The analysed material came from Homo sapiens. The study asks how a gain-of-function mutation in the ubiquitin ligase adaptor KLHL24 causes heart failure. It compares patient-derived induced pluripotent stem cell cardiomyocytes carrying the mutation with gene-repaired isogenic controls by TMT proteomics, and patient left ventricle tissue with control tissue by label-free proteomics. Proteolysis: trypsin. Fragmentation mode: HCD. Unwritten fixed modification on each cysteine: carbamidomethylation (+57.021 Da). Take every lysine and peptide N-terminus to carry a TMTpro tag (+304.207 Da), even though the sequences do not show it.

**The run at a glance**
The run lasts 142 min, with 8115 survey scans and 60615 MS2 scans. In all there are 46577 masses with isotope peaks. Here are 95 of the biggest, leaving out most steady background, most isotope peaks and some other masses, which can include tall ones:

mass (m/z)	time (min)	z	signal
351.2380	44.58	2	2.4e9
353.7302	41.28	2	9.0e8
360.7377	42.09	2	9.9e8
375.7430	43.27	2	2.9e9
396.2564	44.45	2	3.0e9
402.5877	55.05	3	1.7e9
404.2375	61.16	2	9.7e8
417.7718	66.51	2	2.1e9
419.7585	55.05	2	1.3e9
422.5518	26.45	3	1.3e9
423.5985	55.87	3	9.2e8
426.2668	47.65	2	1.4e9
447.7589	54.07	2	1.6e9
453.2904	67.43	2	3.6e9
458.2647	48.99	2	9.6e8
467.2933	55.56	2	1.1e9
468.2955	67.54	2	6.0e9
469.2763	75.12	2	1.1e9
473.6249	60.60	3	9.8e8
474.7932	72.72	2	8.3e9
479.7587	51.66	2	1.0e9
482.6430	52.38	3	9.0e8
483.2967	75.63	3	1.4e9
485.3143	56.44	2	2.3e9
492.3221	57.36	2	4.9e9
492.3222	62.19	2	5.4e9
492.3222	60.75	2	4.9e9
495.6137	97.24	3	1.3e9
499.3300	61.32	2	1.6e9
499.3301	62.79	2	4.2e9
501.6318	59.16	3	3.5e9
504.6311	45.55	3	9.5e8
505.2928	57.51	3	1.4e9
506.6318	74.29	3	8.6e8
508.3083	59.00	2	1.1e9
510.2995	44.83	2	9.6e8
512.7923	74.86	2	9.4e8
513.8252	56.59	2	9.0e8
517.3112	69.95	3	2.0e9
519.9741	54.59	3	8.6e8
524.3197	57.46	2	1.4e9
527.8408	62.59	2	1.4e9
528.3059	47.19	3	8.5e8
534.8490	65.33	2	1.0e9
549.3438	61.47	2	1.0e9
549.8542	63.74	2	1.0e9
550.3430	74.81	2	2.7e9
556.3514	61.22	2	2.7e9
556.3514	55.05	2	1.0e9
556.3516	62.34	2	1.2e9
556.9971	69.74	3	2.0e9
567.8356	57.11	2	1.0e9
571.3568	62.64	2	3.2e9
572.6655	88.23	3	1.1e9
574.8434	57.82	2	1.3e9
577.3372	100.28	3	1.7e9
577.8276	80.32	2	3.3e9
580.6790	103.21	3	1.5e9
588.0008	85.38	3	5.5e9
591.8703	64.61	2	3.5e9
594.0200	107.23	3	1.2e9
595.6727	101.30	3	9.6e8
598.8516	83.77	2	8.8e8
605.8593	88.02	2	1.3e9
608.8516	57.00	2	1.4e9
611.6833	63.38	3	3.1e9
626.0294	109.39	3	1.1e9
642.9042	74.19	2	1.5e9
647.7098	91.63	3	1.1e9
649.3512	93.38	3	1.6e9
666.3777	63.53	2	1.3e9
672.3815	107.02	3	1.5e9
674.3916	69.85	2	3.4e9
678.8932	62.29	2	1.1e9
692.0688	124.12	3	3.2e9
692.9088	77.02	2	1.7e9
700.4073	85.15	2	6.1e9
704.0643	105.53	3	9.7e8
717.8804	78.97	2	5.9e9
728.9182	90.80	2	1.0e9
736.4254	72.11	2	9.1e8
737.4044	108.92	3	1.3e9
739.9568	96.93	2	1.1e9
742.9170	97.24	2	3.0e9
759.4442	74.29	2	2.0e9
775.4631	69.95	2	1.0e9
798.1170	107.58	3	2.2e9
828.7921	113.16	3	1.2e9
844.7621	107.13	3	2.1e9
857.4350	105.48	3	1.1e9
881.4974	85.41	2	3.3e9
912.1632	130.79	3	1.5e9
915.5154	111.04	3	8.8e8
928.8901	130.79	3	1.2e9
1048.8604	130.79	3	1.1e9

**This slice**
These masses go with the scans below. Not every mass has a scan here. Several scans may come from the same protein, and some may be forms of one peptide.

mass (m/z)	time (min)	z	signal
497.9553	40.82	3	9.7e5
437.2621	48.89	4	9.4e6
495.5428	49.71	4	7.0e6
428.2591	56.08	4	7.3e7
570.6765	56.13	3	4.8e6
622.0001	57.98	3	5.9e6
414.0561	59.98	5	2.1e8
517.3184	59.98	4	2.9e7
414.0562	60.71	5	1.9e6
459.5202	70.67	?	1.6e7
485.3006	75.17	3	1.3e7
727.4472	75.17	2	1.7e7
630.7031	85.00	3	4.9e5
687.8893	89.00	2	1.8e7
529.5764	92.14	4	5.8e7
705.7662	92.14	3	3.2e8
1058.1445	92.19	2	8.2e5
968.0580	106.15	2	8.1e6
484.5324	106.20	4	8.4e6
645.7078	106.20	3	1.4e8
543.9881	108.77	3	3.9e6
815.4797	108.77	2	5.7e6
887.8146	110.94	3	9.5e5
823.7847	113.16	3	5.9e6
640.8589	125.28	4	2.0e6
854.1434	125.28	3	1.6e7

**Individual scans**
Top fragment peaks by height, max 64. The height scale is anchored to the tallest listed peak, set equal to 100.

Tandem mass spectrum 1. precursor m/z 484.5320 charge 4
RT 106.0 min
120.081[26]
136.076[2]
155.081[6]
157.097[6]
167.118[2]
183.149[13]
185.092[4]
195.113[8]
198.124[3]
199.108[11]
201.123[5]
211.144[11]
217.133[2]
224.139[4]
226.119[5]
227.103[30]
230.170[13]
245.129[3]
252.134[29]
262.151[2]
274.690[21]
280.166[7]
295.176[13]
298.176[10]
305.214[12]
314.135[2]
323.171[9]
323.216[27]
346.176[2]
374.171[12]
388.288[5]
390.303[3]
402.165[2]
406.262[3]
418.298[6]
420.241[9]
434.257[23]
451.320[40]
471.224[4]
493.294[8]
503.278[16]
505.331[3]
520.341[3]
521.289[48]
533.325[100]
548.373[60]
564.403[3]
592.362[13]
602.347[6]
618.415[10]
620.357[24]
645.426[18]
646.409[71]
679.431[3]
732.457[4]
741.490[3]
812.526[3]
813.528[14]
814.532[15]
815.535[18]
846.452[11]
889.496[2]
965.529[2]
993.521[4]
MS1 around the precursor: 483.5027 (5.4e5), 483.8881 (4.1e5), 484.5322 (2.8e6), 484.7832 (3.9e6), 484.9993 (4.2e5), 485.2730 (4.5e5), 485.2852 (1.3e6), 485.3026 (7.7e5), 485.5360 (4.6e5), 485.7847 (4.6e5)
Peak assignments: 451.320: y1 | 548.373: y2 | 274.690: y2++ | 645.426: y3 | 323.216: y3++ | 732.457: y4 | 434.257: b1 | 521.289: b2 | 620.357: b3 | 846.452: b5 | 993.521: b6 | 503.278: b2-H2O | 602.347: b3-H2O | 406.262: a1 | 493.294: a2 | 592.362: a3 | 965.529: a6 | 157.097: internal SP-CO | 167.118: internal PP-CO | 183.149: internal PL-CO | 185.092: internal SP | 195.113: internal PP | 199.108: internal PE-CO | 201.123: internal LS | 211.144: internal PL | 217.133: internal FP-CO | 227.103: internal PE | 245.129: internal FP | 280.166: internal PLS-H2O | 298.176: internal PLS | 374.171: internal PEF | 471.224: internal PEFP | 120.081: imm. F | 305.214: cleaved tag
Peptide matches:
#1 ESVPEFPLSPPK, probability 0.99
From: Stathmin (STMN1, P16949)

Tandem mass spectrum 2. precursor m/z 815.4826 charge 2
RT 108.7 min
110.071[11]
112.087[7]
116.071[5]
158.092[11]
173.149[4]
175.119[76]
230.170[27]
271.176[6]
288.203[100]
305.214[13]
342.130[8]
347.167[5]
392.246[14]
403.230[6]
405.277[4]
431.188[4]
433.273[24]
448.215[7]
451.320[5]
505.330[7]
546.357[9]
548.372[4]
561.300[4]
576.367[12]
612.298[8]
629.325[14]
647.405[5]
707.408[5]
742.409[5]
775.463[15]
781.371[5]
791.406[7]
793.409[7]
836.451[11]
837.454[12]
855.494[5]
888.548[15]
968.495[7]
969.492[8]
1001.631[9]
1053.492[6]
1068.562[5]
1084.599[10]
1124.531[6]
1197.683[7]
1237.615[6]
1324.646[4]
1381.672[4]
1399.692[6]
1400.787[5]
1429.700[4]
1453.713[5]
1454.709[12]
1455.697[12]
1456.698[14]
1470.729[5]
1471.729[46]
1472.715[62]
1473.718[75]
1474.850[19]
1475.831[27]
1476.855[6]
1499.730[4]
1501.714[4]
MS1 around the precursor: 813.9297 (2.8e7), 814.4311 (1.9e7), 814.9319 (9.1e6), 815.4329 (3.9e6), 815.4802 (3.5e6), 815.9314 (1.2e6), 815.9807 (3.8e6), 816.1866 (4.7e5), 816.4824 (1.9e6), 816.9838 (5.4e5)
Peak assignments: 175.119: y1 | 288.203: y2 | 403.230: y3 | 629.325: y5 | 742.409: y6 | 855.494: y7 | 1084.599: y9 | 1197.683: y10 | 433.273: b1 | 546.357: b2 | 647.405: b3 | 775.463: b4 | 888.548: b5 | 1001.631: b6 | 158.092: y1-NH3 | 271.176: y2-NH3 | 612.298: y5-NH3 | 405.277: a1 | 342.130: internal PED | 112.087: imm. R-NH3 | 305.214: cleaved tag
Peptide matches:
#1 QITQLLPEDLR, probability 0.90
From: 5'-deoxynucleotidase HDDC2 (HDDC2, Q7Z4H3)

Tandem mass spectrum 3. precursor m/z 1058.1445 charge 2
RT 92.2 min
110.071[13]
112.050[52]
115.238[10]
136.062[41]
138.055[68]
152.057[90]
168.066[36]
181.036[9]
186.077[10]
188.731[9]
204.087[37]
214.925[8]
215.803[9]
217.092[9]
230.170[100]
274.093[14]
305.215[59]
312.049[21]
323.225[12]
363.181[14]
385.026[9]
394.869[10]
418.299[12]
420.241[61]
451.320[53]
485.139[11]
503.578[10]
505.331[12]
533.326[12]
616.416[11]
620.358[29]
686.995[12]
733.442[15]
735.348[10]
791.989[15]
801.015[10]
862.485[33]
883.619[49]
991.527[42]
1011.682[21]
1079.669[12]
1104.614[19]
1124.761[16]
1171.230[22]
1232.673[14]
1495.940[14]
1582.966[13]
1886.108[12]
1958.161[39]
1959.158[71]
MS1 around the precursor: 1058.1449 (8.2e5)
Peak assignments: 451.320: y1 | 883.619: y2 | 1011.682: y3 | 1124.761: y4 | 1495.940: y7 | 1582.966: y8 | 791.989: y8++ | 420.241: b1 | 533.326: b2 | 620.358: b3 | 733.442: b4 | 862.485: b5 | 991.527: b6 | 1104.614: b7 | 1232.673: b8 | 505.331: a2 | 305.215: cleaved tag
Peptide matches:
#1 DLSLEEIQKK, probability 0.99
From: Stathmin (STMN1, P16949) (or a close relative)

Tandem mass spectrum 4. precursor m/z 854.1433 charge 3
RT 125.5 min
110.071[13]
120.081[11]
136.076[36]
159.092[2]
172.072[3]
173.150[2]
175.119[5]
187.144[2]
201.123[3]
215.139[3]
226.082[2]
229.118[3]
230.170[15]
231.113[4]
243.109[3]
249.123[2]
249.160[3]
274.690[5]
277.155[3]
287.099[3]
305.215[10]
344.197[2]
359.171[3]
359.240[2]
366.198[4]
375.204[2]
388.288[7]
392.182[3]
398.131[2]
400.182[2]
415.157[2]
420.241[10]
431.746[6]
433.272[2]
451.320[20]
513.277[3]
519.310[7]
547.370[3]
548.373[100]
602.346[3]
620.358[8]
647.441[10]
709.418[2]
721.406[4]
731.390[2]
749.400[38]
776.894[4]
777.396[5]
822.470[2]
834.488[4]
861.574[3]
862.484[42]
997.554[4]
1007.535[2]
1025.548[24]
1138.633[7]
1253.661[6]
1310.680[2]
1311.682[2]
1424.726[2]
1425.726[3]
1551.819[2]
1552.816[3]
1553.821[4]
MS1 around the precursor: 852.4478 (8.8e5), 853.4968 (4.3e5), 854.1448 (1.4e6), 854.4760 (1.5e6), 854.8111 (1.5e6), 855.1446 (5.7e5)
Peak assignments: 451.320: y1 | 548.373: y2 | 274.690: y2++ | 647.441: y3 | 861.574: y5 | 420.241: b1 | 519.310: b2 | 620.358: b3 | 749.400: b4 | 862.484: b5 | 1025.548: b6 | 1138.633: b7 | 1253.661: b8 | 1310.680: b9 | 1424.726: b10 | 602.346: b3-H2O | 731.390: b4-H2O | 1007.535: b6-H2O | 721.406: a4 | 834.488: a5 | 997.554: a6 | 172.072: internal GN | 187.144: internal TL-CO | 201.123: internal VT | 215.139: internal TL | 229.118: internal LD | 231.113: internal FT-H2O | 243.109: internal NQ | 249.123: internal FT | 249.160: internal LY-CO | 277.155: internal LY | 287.099: internal DGN | 392.182: internal YLD | 400.182: internal LDGN | 415.157: internal DGNQ | 120.081: imm. F | 136.076: imm. Y | 305.215: cleaved tag | 1311.682: b9 13C | 1425.726: b10 13C
Peptide matches:
#1 DVTELYLDGNQFTLVPK, probability 0.99
From: Slit homolog 2 protein (SLIT2, O94813)

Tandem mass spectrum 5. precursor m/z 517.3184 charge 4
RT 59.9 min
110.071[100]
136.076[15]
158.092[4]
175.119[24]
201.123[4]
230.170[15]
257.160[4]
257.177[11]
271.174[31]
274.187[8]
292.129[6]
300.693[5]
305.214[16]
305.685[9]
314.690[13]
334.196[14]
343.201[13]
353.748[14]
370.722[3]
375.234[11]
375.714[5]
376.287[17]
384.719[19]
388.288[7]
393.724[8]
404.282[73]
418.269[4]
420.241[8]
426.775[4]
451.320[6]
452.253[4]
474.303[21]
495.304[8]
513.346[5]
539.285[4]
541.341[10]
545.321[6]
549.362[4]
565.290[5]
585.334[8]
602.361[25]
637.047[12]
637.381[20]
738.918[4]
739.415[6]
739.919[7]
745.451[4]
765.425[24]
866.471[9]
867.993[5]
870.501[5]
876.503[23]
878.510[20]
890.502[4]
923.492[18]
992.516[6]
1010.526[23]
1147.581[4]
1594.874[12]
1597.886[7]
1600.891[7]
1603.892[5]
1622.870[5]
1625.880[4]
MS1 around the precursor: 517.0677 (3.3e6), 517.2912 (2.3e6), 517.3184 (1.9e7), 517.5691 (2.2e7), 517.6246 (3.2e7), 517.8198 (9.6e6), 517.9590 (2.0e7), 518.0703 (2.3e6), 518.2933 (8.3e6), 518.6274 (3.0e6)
Peak assignments: 451.320: y1 | 353.748: y3++ | 418.269: y4++ | 420.241: b1 | 426.775: b2++ | 495.304: b3++ | 110.071: imm. H | 305.214: cleaved tag
Peptide matches:
#1 DKHIEEVRK, probability 0.99
From: Stathmin (STMN1, P16949)
Further peaks fit a co-eluting peptide: VHSGTYQVTVR, charge 3, m/z 517.62; its peaks: 175.119: y1 | 274.187: y2 | 375.234: y3 | 474.303: y4 | 541.341: b2 | 602.361: y5 | 765.425: y6 | 866.471: y7 | 923.492: y8 | 1010.526: y9 | 1147.581: y10

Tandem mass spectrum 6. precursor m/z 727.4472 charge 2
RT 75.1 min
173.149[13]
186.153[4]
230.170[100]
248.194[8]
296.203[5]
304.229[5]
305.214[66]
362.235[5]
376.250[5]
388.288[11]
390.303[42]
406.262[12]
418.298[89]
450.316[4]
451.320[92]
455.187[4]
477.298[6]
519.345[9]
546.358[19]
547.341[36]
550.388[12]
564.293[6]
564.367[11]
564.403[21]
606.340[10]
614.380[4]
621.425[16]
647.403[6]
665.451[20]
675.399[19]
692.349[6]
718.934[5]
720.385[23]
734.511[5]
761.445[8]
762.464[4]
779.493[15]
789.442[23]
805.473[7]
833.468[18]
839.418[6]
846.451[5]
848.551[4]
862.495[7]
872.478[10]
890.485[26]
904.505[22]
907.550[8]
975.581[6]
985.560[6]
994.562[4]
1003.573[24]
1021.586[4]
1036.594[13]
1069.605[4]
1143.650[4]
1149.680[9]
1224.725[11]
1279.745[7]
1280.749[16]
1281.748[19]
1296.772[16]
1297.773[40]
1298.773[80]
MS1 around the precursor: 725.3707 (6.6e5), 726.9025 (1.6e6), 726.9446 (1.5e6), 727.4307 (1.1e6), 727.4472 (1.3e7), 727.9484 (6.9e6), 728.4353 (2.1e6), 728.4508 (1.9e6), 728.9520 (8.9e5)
Peak assignments: 451.320: y1 | 564.403: y2 | 665.451: y3 | 779.493: y4 | 907.550: y5 | 1036.594: y6 | 418.298: b1 | 547.341: b2 | 675.399: b3 | 789.442: b4 | 890.485: b5 | 1003.573: b6 | 762.464: y4-NH3 | 872.478: b5-H2O | 985.560: b6-H2O | 390.303: a1 | 519.345: a2 | 647.403: a3 | 761.445: a4 | 862.495: a5 | 975.581: a6 | 718.934: p-NH3++ | 305.214: cleaved tag
Peptide matches:
#1 LEQNTIK, probability 0.99
From: Slit homolog 2 protein (SLIT2, O94813)

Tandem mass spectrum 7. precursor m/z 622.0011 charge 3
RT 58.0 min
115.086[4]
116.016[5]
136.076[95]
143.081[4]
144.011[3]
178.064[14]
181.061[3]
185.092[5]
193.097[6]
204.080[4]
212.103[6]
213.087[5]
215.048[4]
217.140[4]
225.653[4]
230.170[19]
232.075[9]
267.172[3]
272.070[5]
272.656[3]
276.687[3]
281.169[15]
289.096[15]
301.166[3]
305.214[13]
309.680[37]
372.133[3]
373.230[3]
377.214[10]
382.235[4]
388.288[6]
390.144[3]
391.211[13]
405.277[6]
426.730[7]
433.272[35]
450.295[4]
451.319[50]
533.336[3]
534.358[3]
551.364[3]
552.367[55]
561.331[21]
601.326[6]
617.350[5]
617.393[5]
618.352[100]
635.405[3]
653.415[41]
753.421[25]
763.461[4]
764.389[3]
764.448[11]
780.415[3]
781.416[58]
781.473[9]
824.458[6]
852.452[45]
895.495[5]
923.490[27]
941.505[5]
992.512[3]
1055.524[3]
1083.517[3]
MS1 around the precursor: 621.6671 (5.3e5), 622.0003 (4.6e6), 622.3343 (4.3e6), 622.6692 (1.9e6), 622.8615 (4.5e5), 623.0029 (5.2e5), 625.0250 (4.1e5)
Peak assignments: 451.319: y1 | 552.367: y2 | 276.687: y2++ | 653.415: y3 | 781.473: y4 | 941.505: y5 | 433.272: b1 | 561.331: b2 | 618.352: b3 | 781.416: b4 | 852.452: b5 | 923.490: b6 | 1083.517: b7 | 534.358: y2-H2O | 635.405: y3-H2O | 763.461: y4-H2O | 764.448: y4-NH3 | 382.235: y4-H2O++ | 601.326: b3-NH3 | 764.389: b4-NH3 | 405.277: a1 | 533.336: a2 | 753.421: a4 | 824.458: a5 | 895.495: a6 | 1055.524: a7 | 115.086: internal AA-CO | 143.081: internal AA | 204.080: internal AC-CO | 232.075: internal AC | 289.096: internal CQ | 372.133: internal CQT-H2O | 390.144: internal CQT | 136.076: imm. Y | 305.214: cleaved tag
Peptide matches:
#1 QQGYAACQTTK, probability 0.99
From: Slit homolog 2 protein (SLIT2, O94813)

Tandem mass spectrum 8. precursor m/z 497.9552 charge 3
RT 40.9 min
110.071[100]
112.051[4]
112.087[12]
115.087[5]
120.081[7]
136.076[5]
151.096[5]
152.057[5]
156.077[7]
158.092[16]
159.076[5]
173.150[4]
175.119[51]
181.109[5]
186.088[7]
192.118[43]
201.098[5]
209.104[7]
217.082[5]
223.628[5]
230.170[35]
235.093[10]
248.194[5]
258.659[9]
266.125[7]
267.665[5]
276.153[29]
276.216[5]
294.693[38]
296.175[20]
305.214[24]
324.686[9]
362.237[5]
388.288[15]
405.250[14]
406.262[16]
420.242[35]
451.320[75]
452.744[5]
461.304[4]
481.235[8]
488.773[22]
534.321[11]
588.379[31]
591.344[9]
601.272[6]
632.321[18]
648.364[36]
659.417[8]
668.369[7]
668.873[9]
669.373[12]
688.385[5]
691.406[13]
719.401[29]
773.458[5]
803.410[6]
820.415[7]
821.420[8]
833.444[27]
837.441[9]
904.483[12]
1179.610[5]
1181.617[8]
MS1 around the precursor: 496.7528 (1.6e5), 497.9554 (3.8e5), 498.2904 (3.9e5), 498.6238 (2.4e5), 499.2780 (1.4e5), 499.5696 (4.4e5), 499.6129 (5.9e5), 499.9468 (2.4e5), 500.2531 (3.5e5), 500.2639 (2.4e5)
Peak assignments: 451.320: y1 | 588.379: y2 | 294.693: y2++ | 659.417: y3 | 773.458: y4 | 406.262: b1 | 534.321: b2 | 591.344: b3 | 648.364: b4 | 719.401: b5 | 833.444: b6 | 904.483: b7 | 691.406: a5 | 158.092: internal QG-CO | 181.109: internal AH-CO | 186.088: internal QG | 209.104: internal AH | 110.071: imm. H | 305.214: cleaved tag
Peptide matches:
#1 TQGGANAHK, probability 0.99
From: Intraflagellar transport protein 172 homolog (IFT172, Q9UG01)

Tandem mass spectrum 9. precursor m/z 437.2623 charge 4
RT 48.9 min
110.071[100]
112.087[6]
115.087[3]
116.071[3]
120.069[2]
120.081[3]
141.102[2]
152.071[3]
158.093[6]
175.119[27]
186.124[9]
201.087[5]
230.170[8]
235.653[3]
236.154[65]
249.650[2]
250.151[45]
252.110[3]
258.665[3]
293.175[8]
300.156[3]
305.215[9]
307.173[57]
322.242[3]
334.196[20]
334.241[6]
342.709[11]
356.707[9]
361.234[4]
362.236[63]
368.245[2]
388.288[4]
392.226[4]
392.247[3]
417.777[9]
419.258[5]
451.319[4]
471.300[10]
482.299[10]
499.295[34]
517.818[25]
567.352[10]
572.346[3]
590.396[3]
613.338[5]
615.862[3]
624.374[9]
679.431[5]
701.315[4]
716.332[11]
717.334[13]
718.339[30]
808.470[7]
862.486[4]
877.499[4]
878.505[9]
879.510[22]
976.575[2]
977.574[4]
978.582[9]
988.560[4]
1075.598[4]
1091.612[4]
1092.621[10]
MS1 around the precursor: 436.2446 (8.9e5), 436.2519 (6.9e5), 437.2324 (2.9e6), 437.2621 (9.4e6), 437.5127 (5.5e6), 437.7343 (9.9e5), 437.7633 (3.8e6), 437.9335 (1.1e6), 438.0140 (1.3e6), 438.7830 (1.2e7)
Peak assignments: 175.119: y1 | 368.245: y3++ | 417.777: y4++ | 482.299: y5++ | 517.818: y6++ | 567.352: y7++ | 624.374: y8++ | 362.236: b1 | 499.295: b2 | 250.151: b2++ | 613.338: b3 | 307.173: b3++ | 356.707: b4++ | 392.226: b5++ | 158.093: y1-NH3 | 590.396: y2-NH3 | 615.862: y8-NH3++ | 334.241: a1 | 471.300: a2 | 201.087: internal AE | 252.110: internal HN | 300.156: internal VAE | 110.071: imm. H | 112.087: imm. R-NH3 | 305.215: cleaved tag
Peptide matches:
#1 GHNVAEVQKR, probability 0.99
From: Slit homolog 2 protein (SLIT2, O94813)

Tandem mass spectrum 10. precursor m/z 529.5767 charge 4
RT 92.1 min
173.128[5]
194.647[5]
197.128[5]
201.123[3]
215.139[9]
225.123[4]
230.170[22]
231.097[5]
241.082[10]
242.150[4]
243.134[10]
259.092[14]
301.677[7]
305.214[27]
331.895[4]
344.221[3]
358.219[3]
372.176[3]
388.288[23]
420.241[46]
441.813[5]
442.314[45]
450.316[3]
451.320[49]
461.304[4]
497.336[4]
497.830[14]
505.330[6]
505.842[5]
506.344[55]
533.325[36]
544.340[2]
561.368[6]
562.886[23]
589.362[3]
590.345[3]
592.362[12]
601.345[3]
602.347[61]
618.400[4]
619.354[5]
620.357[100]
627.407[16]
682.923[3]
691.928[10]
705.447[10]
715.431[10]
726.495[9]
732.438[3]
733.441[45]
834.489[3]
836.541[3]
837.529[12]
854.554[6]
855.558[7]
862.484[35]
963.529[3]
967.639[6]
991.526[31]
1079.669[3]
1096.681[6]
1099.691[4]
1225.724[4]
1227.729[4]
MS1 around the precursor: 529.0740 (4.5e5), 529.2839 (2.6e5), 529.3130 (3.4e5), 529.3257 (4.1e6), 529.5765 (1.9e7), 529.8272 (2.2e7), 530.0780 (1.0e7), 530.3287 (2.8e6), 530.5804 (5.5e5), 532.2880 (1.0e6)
The same neutral mass as scan 3, at another charge and at about the same time. Shared peaks include that scan's b1, b2, b3, b4, b5, b6 and y1.
Peak assignments: 451.320: y1 | 442.314: y2++ | 506.344: y3++ | 562.886: y4++ | 627.407: y5++ | 691.928: y6++ | 420.241: b1 | 533.325: b2 | 620.357: b3 | 733.441: b4 | 862.484: b5 | 991.526: b6 | 497.830: y3-NH3++ | 618.400: y5-H2O++ | 682.923: y6-H2O++ | 602.347: b3-H2O | 715.431: b4-H2O | 505.330: a2 | 592.362: a3 | 705.447: a4 | 834.489: a5 | 963.529: a6 | 173.128: internal LS-CO | 201.123: internal LS | 215.139: internal LE-CO | 225.123: internal LE-H2O | 231.097: internal EE-CO | 241.082: internal EE-H2O | 242.150: internal IQ | 243.134: internal LE | 259.092: internal EE | 372.176: internal LEE | 561.368: internal QK | 305.214: cleaved tag
Peptide matches:
#1 DLSLEEIQKK, probability 0.99
From: Stathmin (STMN1, P16949) (or a close relative)

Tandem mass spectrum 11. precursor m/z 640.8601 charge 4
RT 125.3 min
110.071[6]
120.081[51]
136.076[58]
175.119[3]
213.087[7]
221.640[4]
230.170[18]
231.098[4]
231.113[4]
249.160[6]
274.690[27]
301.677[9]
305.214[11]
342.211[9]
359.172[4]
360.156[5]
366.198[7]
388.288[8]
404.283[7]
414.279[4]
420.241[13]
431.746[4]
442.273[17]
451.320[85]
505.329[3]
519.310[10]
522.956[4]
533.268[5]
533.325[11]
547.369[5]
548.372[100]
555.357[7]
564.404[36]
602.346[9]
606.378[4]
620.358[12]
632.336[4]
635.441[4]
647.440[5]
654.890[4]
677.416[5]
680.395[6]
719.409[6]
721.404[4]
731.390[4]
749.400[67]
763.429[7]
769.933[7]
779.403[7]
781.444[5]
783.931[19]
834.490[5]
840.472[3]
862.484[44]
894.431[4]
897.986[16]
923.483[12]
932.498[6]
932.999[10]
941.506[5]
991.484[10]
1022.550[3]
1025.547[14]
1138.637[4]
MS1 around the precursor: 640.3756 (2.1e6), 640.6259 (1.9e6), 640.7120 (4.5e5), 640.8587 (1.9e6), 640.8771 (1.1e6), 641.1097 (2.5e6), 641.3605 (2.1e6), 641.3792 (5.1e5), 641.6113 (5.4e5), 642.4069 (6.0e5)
Same neutral mass as scan 4, in a different charge state and at about the same time. Shared peaks include scan 4's b4, b5, b6, b7, y1, y2, y2++ and y3.
Peak assignments: 451.320: y1 | 548.372: y2 | 274.690: y2++ | 647.440: y3 | 420.241: b1 | 519.310: b2 | 620.358: b3 | 749.400: b4 | 862.484: b5 | 1025.547: b6 | 1138.637: b7 | 602.346: b3-H2O | 731.390: b4-H2O | 721.404: a4 | 834.490: a5 | 213.087: internal TE-H2O | 231.098: internal TE | 120.081: imm. F | 136.076: imm. Y | 305.214: cleaved tag
Peptide matches:
#1 DVTELYLDGNQFTLVPK, probability 0.99
From: Slit homolog 2 protein (SLIT2, O94813)
Further peaks fit a co-eluting peptide: TVTAMDVVYALK, charge 3, m/z 640.38; its peaks: 505.329: b2 | 564.404: y2 | 606.378: b3 | 635.441: y3 | 677.416: b4 | 923.483: b6 | 1022.550: b7

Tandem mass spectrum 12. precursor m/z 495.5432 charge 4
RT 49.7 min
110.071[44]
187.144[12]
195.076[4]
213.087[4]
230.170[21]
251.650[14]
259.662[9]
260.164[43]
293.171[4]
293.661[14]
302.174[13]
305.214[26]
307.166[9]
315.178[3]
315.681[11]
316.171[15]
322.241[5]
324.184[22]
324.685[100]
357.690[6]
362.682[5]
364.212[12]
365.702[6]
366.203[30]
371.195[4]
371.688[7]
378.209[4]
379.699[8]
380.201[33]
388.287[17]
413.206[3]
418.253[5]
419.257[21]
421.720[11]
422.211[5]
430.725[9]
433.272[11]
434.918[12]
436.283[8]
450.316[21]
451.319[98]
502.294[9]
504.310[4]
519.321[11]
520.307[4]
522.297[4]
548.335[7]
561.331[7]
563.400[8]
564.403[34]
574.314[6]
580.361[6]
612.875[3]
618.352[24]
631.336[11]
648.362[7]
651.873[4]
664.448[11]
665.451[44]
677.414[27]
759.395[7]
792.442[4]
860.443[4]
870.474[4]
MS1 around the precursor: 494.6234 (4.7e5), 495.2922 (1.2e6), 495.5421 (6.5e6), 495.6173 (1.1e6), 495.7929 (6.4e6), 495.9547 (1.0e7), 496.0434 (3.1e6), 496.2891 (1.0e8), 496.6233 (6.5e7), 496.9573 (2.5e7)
Peak assignments: 451.319: y1 | 580.361: y2 | 677.414: y3 | 792.442: y4 | 612.875: y5++ | 433.272: b1 | 504.310: b2 | 561.331: b3 | 618.352: b4 | 378.209: b5++ | 651.873: b7++ | 434.918: b7+++ | 110.071: imm. H | 305.214: cleaved tag
Peptide matches:
#1 QAGGHKDPEK, probability 0.99
From: Tubulin-specific chaperone E (TBCE, Q15813)

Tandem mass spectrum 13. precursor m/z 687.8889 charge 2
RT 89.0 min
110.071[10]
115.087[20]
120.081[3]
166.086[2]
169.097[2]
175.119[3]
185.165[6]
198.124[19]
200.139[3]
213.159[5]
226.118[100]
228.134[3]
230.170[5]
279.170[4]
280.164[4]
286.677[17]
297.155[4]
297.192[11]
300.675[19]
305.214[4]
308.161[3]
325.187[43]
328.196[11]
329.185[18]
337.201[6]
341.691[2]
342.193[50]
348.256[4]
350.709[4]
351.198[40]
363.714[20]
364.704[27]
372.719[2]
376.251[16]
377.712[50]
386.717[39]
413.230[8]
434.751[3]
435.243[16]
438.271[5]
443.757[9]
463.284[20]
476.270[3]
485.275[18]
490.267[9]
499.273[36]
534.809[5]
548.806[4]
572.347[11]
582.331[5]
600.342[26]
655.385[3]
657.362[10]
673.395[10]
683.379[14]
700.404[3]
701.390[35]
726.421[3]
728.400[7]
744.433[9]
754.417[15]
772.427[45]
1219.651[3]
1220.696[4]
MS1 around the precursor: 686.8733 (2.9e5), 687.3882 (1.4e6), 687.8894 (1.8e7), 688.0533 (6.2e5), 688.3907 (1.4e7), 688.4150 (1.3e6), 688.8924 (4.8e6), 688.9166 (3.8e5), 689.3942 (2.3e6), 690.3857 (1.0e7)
Peak assignments: -
Peptide matches: unknown

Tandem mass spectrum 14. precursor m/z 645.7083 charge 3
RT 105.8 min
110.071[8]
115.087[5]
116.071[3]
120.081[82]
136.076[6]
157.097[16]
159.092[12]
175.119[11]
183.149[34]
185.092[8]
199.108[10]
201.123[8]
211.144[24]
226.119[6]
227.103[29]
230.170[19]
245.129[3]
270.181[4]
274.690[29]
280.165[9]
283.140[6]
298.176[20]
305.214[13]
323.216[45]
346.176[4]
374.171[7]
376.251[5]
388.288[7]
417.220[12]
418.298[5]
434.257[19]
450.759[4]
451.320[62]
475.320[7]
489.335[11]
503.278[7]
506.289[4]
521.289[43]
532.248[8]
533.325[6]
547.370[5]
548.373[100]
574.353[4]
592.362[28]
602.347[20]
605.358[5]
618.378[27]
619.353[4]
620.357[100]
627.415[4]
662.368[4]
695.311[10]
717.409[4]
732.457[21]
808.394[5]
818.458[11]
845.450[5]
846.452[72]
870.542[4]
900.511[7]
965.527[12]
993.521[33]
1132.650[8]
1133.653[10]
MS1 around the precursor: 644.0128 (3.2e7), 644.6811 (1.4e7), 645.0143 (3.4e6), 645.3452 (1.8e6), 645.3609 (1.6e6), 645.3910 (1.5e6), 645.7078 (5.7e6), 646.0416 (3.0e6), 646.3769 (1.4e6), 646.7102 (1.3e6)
Same neutral mass as scan 1, at another charge and at about the same time. The peaks in common include scan 1's b3, b5, b6, y1, y2, y2++, y3++ and y4.
Peak assignments: 451.320: y1 | 548.373: y2 | 274.690: y2++ | 323.216: y3++ | 732.457: y4 | 434.257: b1 | 521.289: b2 | 620.357: b3 | 717.409: b4 | 846.452: b5 | 993.521: b6 | 627.415: y3-H2O | 503.278: b2-H2O | 602.347: b3-H2O | 592.362: a3 | 818.458: a5 | 965.527: a6 | 157.097: internal SP-CO | 183.149: internal PL-CO | 185.092: internal SP | 199.108: internal PE-CO | 201.123: internal LS | 211.144: internal PL | 227.103: internal PE | 245.129: internal FP | 280.165: internal PLS-H2O | 298.176: internal PLS | 374.171: internal PEF | 120.081: imm. F | 305.214: cleaved tag
Peptide matches:
#1 ESVPEFPLSPPK, probability 0.99
From: Stathmin (STMN1, P16949)

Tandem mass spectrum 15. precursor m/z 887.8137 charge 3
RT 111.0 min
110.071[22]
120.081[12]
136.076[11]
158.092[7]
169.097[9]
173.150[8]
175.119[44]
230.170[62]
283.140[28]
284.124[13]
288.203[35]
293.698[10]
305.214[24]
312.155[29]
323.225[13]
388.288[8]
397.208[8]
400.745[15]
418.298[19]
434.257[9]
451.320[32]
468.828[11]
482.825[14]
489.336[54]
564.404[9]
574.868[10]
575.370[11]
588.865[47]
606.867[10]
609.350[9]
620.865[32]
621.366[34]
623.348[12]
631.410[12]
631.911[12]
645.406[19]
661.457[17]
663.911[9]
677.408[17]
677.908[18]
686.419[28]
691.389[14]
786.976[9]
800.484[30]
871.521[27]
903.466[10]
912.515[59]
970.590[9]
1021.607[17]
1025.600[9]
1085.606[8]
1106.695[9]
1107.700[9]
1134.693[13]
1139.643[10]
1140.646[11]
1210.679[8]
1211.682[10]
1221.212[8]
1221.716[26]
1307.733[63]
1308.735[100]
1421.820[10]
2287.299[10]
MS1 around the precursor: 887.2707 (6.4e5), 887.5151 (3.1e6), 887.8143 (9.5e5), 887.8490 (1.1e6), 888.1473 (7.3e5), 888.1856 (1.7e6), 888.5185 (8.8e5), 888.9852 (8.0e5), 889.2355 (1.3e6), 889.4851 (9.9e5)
Peak assignments: 175.119: y1 | 288.203: y2 | 691.389: y6 | 903.466: y8 | 623.348: b8++ | 158.092: y1-NH3 | 120.081: imm. F | 305.214: cleaved tag
Peptide matches:
#1 RIDLSNNQISELAPDAFQGLR, probability 0.90
From: Slit homolog 2 protein (SLIT2, O94813)
Further peaks fit a co-eluting peptide: GKGLM(+15.99)EIPANLPEGIVEIR, charge 3, m/z 887.51; its peaks: 686.419: y6 | 912.515: y8 | 1025.600: y9 | 1139.643: y10 | 1210.679: y11 | 1307.733: y12

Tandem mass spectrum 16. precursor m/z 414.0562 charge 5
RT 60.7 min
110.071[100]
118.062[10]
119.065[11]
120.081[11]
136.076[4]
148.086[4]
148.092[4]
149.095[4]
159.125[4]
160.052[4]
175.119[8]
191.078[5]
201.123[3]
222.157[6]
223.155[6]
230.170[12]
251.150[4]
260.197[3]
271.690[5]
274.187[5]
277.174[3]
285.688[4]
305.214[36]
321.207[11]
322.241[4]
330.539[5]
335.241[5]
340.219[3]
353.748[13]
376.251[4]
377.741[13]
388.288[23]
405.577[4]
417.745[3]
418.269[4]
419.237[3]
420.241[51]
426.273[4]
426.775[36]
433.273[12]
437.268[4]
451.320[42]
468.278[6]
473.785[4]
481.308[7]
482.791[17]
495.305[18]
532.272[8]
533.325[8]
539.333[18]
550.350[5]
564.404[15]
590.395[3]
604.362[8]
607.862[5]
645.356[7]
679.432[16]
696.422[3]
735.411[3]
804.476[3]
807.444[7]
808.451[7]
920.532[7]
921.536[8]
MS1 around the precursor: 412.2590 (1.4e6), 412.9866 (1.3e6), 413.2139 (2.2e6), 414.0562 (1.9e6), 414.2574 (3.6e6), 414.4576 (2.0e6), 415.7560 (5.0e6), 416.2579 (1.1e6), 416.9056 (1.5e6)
The same neutral mass as scan 5, in a different charge state. The peaks in common include that scan's b1, b2++, b3++, y1, y3++ and y4++.
Peak assignments: 451.320: y1 | 353.748: y3++ | 418.269: y4++ | 482.791: y5++ | 539.333: y6++ | 607.862: y7++ | 405.577: y7+++ | 420.241: b1 | 426.775: b2++ | 495.305: b3++ | 330.539: b3+++ | 590.395: y2-NH3 | 473.785: y5-H2O++ | 223.155: internal HI-CO | 251.150: internal HI | 110.071: imm. H | 305.214: cleaved tag
Peptide matches:
#1 DKHIEEVRK, probability 0.99
From: Stathmin (STMN1, P16949)

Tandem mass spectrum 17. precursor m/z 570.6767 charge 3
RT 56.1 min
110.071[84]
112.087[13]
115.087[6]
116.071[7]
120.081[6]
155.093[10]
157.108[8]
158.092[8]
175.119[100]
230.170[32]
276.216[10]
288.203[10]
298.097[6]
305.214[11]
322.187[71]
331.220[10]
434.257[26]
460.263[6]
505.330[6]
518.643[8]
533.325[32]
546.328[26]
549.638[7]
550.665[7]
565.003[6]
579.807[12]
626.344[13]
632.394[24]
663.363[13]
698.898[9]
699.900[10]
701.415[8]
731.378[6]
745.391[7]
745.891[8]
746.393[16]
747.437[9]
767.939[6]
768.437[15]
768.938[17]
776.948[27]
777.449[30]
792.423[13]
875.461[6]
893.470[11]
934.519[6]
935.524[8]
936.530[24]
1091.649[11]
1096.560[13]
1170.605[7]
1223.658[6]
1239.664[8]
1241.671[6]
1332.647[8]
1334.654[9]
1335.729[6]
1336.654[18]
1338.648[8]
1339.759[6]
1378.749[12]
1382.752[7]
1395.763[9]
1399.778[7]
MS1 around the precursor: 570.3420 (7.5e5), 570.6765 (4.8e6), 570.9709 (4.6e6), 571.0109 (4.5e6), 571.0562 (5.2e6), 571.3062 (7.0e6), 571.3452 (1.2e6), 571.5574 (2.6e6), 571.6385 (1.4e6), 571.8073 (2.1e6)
Peak assignments: 175.119: y1 | 331.220: y2 | 460.263: y3 | 731.378: y6 | 157.108: y1-H2O | 158.092: y1-NH3 | 565.003: p-NH3+++ | 112.087: imm. R-NH3 | 305.214: cleaved tag
Peptide matches:
#1 KLEAAEERR, probability 0.90
From: Stathmin (STMN1, P16949) (or a close relative)

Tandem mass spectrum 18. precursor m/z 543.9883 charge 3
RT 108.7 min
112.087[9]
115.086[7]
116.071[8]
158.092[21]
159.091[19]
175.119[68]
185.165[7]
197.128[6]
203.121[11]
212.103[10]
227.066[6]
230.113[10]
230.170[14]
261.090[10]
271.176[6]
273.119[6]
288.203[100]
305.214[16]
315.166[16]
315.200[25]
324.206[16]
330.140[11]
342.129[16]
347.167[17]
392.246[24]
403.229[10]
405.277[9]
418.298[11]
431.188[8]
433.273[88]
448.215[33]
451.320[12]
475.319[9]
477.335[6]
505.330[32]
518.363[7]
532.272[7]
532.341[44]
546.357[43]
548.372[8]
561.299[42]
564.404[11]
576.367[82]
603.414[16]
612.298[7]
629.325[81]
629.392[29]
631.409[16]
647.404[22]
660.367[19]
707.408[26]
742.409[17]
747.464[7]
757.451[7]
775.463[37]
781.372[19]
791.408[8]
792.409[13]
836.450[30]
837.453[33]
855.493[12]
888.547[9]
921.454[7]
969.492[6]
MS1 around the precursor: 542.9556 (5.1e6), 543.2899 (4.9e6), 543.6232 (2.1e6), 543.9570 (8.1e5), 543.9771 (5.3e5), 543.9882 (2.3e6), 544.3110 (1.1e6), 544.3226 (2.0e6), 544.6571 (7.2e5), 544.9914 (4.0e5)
Same neutral mass as scan 2, in a different charge state and at about the same time. Shared peaks include scan 2's b4, b5, y1, y2, y3, y5, y6 and y7.
Peak assignments: 175.119: y1 | 288.203: y2 | 403.229: y3 | 532.272: y4 | 629.325: y5 | 315.166: y5++ | 742.409: y6 | 855.493: y7 | 433.273: b1 | 546.357: b2 | 647.404: b3 | 775.463: b4 | 888.547: b5 | 158.092: y1-NH3 | 271.176: y2-NH3 | 612.298: y5-NH3 | 629.392: b3-H2O | 757.451: b4-H2O | 405.277: a1 | 518.363: a2 | 747.464: a4 | 212.103: internal TQ-H2O | 230.113: internal TQ | 342.129: internal PED | 112.087: imm. R-NH3 | 305.214: cleaved tag
Peptide matches:
#1 QITQLLPEDLR, probability 0.99
From: 5'-deoxynucleotidase HDDC2 (HDDC2, Q7Z4H3)

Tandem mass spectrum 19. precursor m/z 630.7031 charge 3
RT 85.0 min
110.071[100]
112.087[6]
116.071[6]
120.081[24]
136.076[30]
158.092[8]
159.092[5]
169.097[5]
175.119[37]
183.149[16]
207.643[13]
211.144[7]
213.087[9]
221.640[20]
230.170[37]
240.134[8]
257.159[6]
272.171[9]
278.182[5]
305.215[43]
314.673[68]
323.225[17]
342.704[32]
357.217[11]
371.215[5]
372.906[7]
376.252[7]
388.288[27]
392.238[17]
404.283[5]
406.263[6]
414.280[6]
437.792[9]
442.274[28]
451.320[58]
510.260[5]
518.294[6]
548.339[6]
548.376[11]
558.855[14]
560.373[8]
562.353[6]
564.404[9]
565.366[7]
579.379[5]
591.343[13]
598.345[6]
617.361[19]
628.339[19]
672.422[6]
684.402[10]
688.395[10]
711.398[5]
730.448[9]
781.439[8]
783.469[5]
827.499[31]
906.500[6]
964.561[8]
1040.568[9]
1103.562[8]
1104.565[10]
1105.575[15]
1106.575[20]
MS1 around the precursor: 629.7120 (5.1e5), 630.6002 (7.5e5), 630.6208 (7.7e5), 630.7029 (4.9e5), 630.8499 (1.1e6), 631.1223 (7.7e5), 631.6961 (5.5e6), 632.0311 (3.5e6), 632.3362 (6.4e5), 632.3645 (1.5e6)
Peak assignments: 451.320: y1 | 565.366: y2 | 781.439: y4 | 442.274: b1 | 221.640: b1++ | 278.182: b2++ | 684.402: b3 | 342.704: b3++ | 783.469: b4 | 392.238: b4++ | 548.339: y2-NH3 | 414.280: a1 | 110.071: imm. H | 305.215: cleaved tag
Peptide matches:
#1 HLEVLNVSENK, probability 0.99
From: Tubulin-specific chaperone E (TBCE, Q15813)

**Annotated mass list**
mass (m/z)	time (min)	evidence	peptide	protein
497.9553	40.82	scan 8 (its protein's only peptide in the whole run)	TQGGANAHK	IFT172 (rests on one peptide)
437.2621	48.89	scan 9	GHNVAEVQKR	SLIT2
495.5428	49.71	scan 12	QAGGHKDPEK	TBCE
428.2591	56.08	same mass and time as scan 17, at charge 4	KLEAAEERR	STMN1 (or a close relative)
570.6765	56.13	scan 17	KLEAAEERR	STMN1 (or a close relative)
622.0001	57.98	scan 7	QQGYAACQTTK	SLIT2
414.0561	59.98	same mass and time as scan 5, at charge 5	DKHIEEVRK	STMN1
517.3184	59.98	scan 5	DKHIEEVRK	STMN1
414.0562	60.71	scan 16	DKHIEEVRK	STMN1
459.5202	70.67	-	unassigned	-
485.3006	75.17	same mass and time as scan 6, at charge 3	LEQNTIK	SLIT2
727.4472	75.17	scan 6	LEQNTIK	SLIT2
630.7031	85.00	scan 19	HLEVLNVSENK	TBCE
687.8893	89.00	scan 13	unassigned	-
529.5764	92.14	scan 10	DLSLEEIQKK	STMN1 (or a close relative)
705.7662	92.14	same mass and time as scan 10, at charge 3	DLSLEEIQKK	STMN1 (or a close relative)
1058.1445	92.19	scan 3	DLSLEEIQKK	STMN1 (or a close relative)
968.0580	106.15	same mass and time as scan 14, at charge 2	ESVPEFPLSPPK	STMN1
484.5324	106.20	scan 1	ESVPEFPLSPPK	STMN1
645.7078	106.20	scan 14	ESVPEFPLSPPK	STMN1
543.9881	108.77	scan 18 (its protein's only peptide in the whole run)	QITQLLPEDLR	HDDC2 (rests on one peptide)
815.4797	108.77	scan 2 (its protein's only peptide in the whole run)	QITQLLPEDLR	HDDC2 (rests on one peptide)
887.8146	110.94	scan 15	RIDLSNNQISELAPDAFQGLR	SLIT2
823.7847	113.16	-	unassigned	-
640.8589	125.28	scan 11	DVTELYLDGNQFTLVPK	SLIT2
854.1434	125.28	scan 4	DVTELYLDGNQFTLVPK	SLIT2

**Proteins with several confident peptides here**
- Scans 1, 3, 5, 10, 14, 16 and 17: 4 peptides of Stathmin (STMN1, P16949). These scans cover residues 30-41, 44-61 and 127-135 of its 149 residues. 2 of the peptides could also come from a close relative.
- Scans 4, 6, 7, 9, 11 and 15: 5 peptides of Slit homolog 2 protein (SLIT2, O94813). These scans cover residues 244-253, 307-313, 328-348, 755-771 and 1465-1475 of its 1529 residues.
- Scans 12 and 19: 2 peptides of Tubulin-specific chaperone E (TBCE, Q15813). These scans cover residues 180-190 and 395-404 of its 527 residues.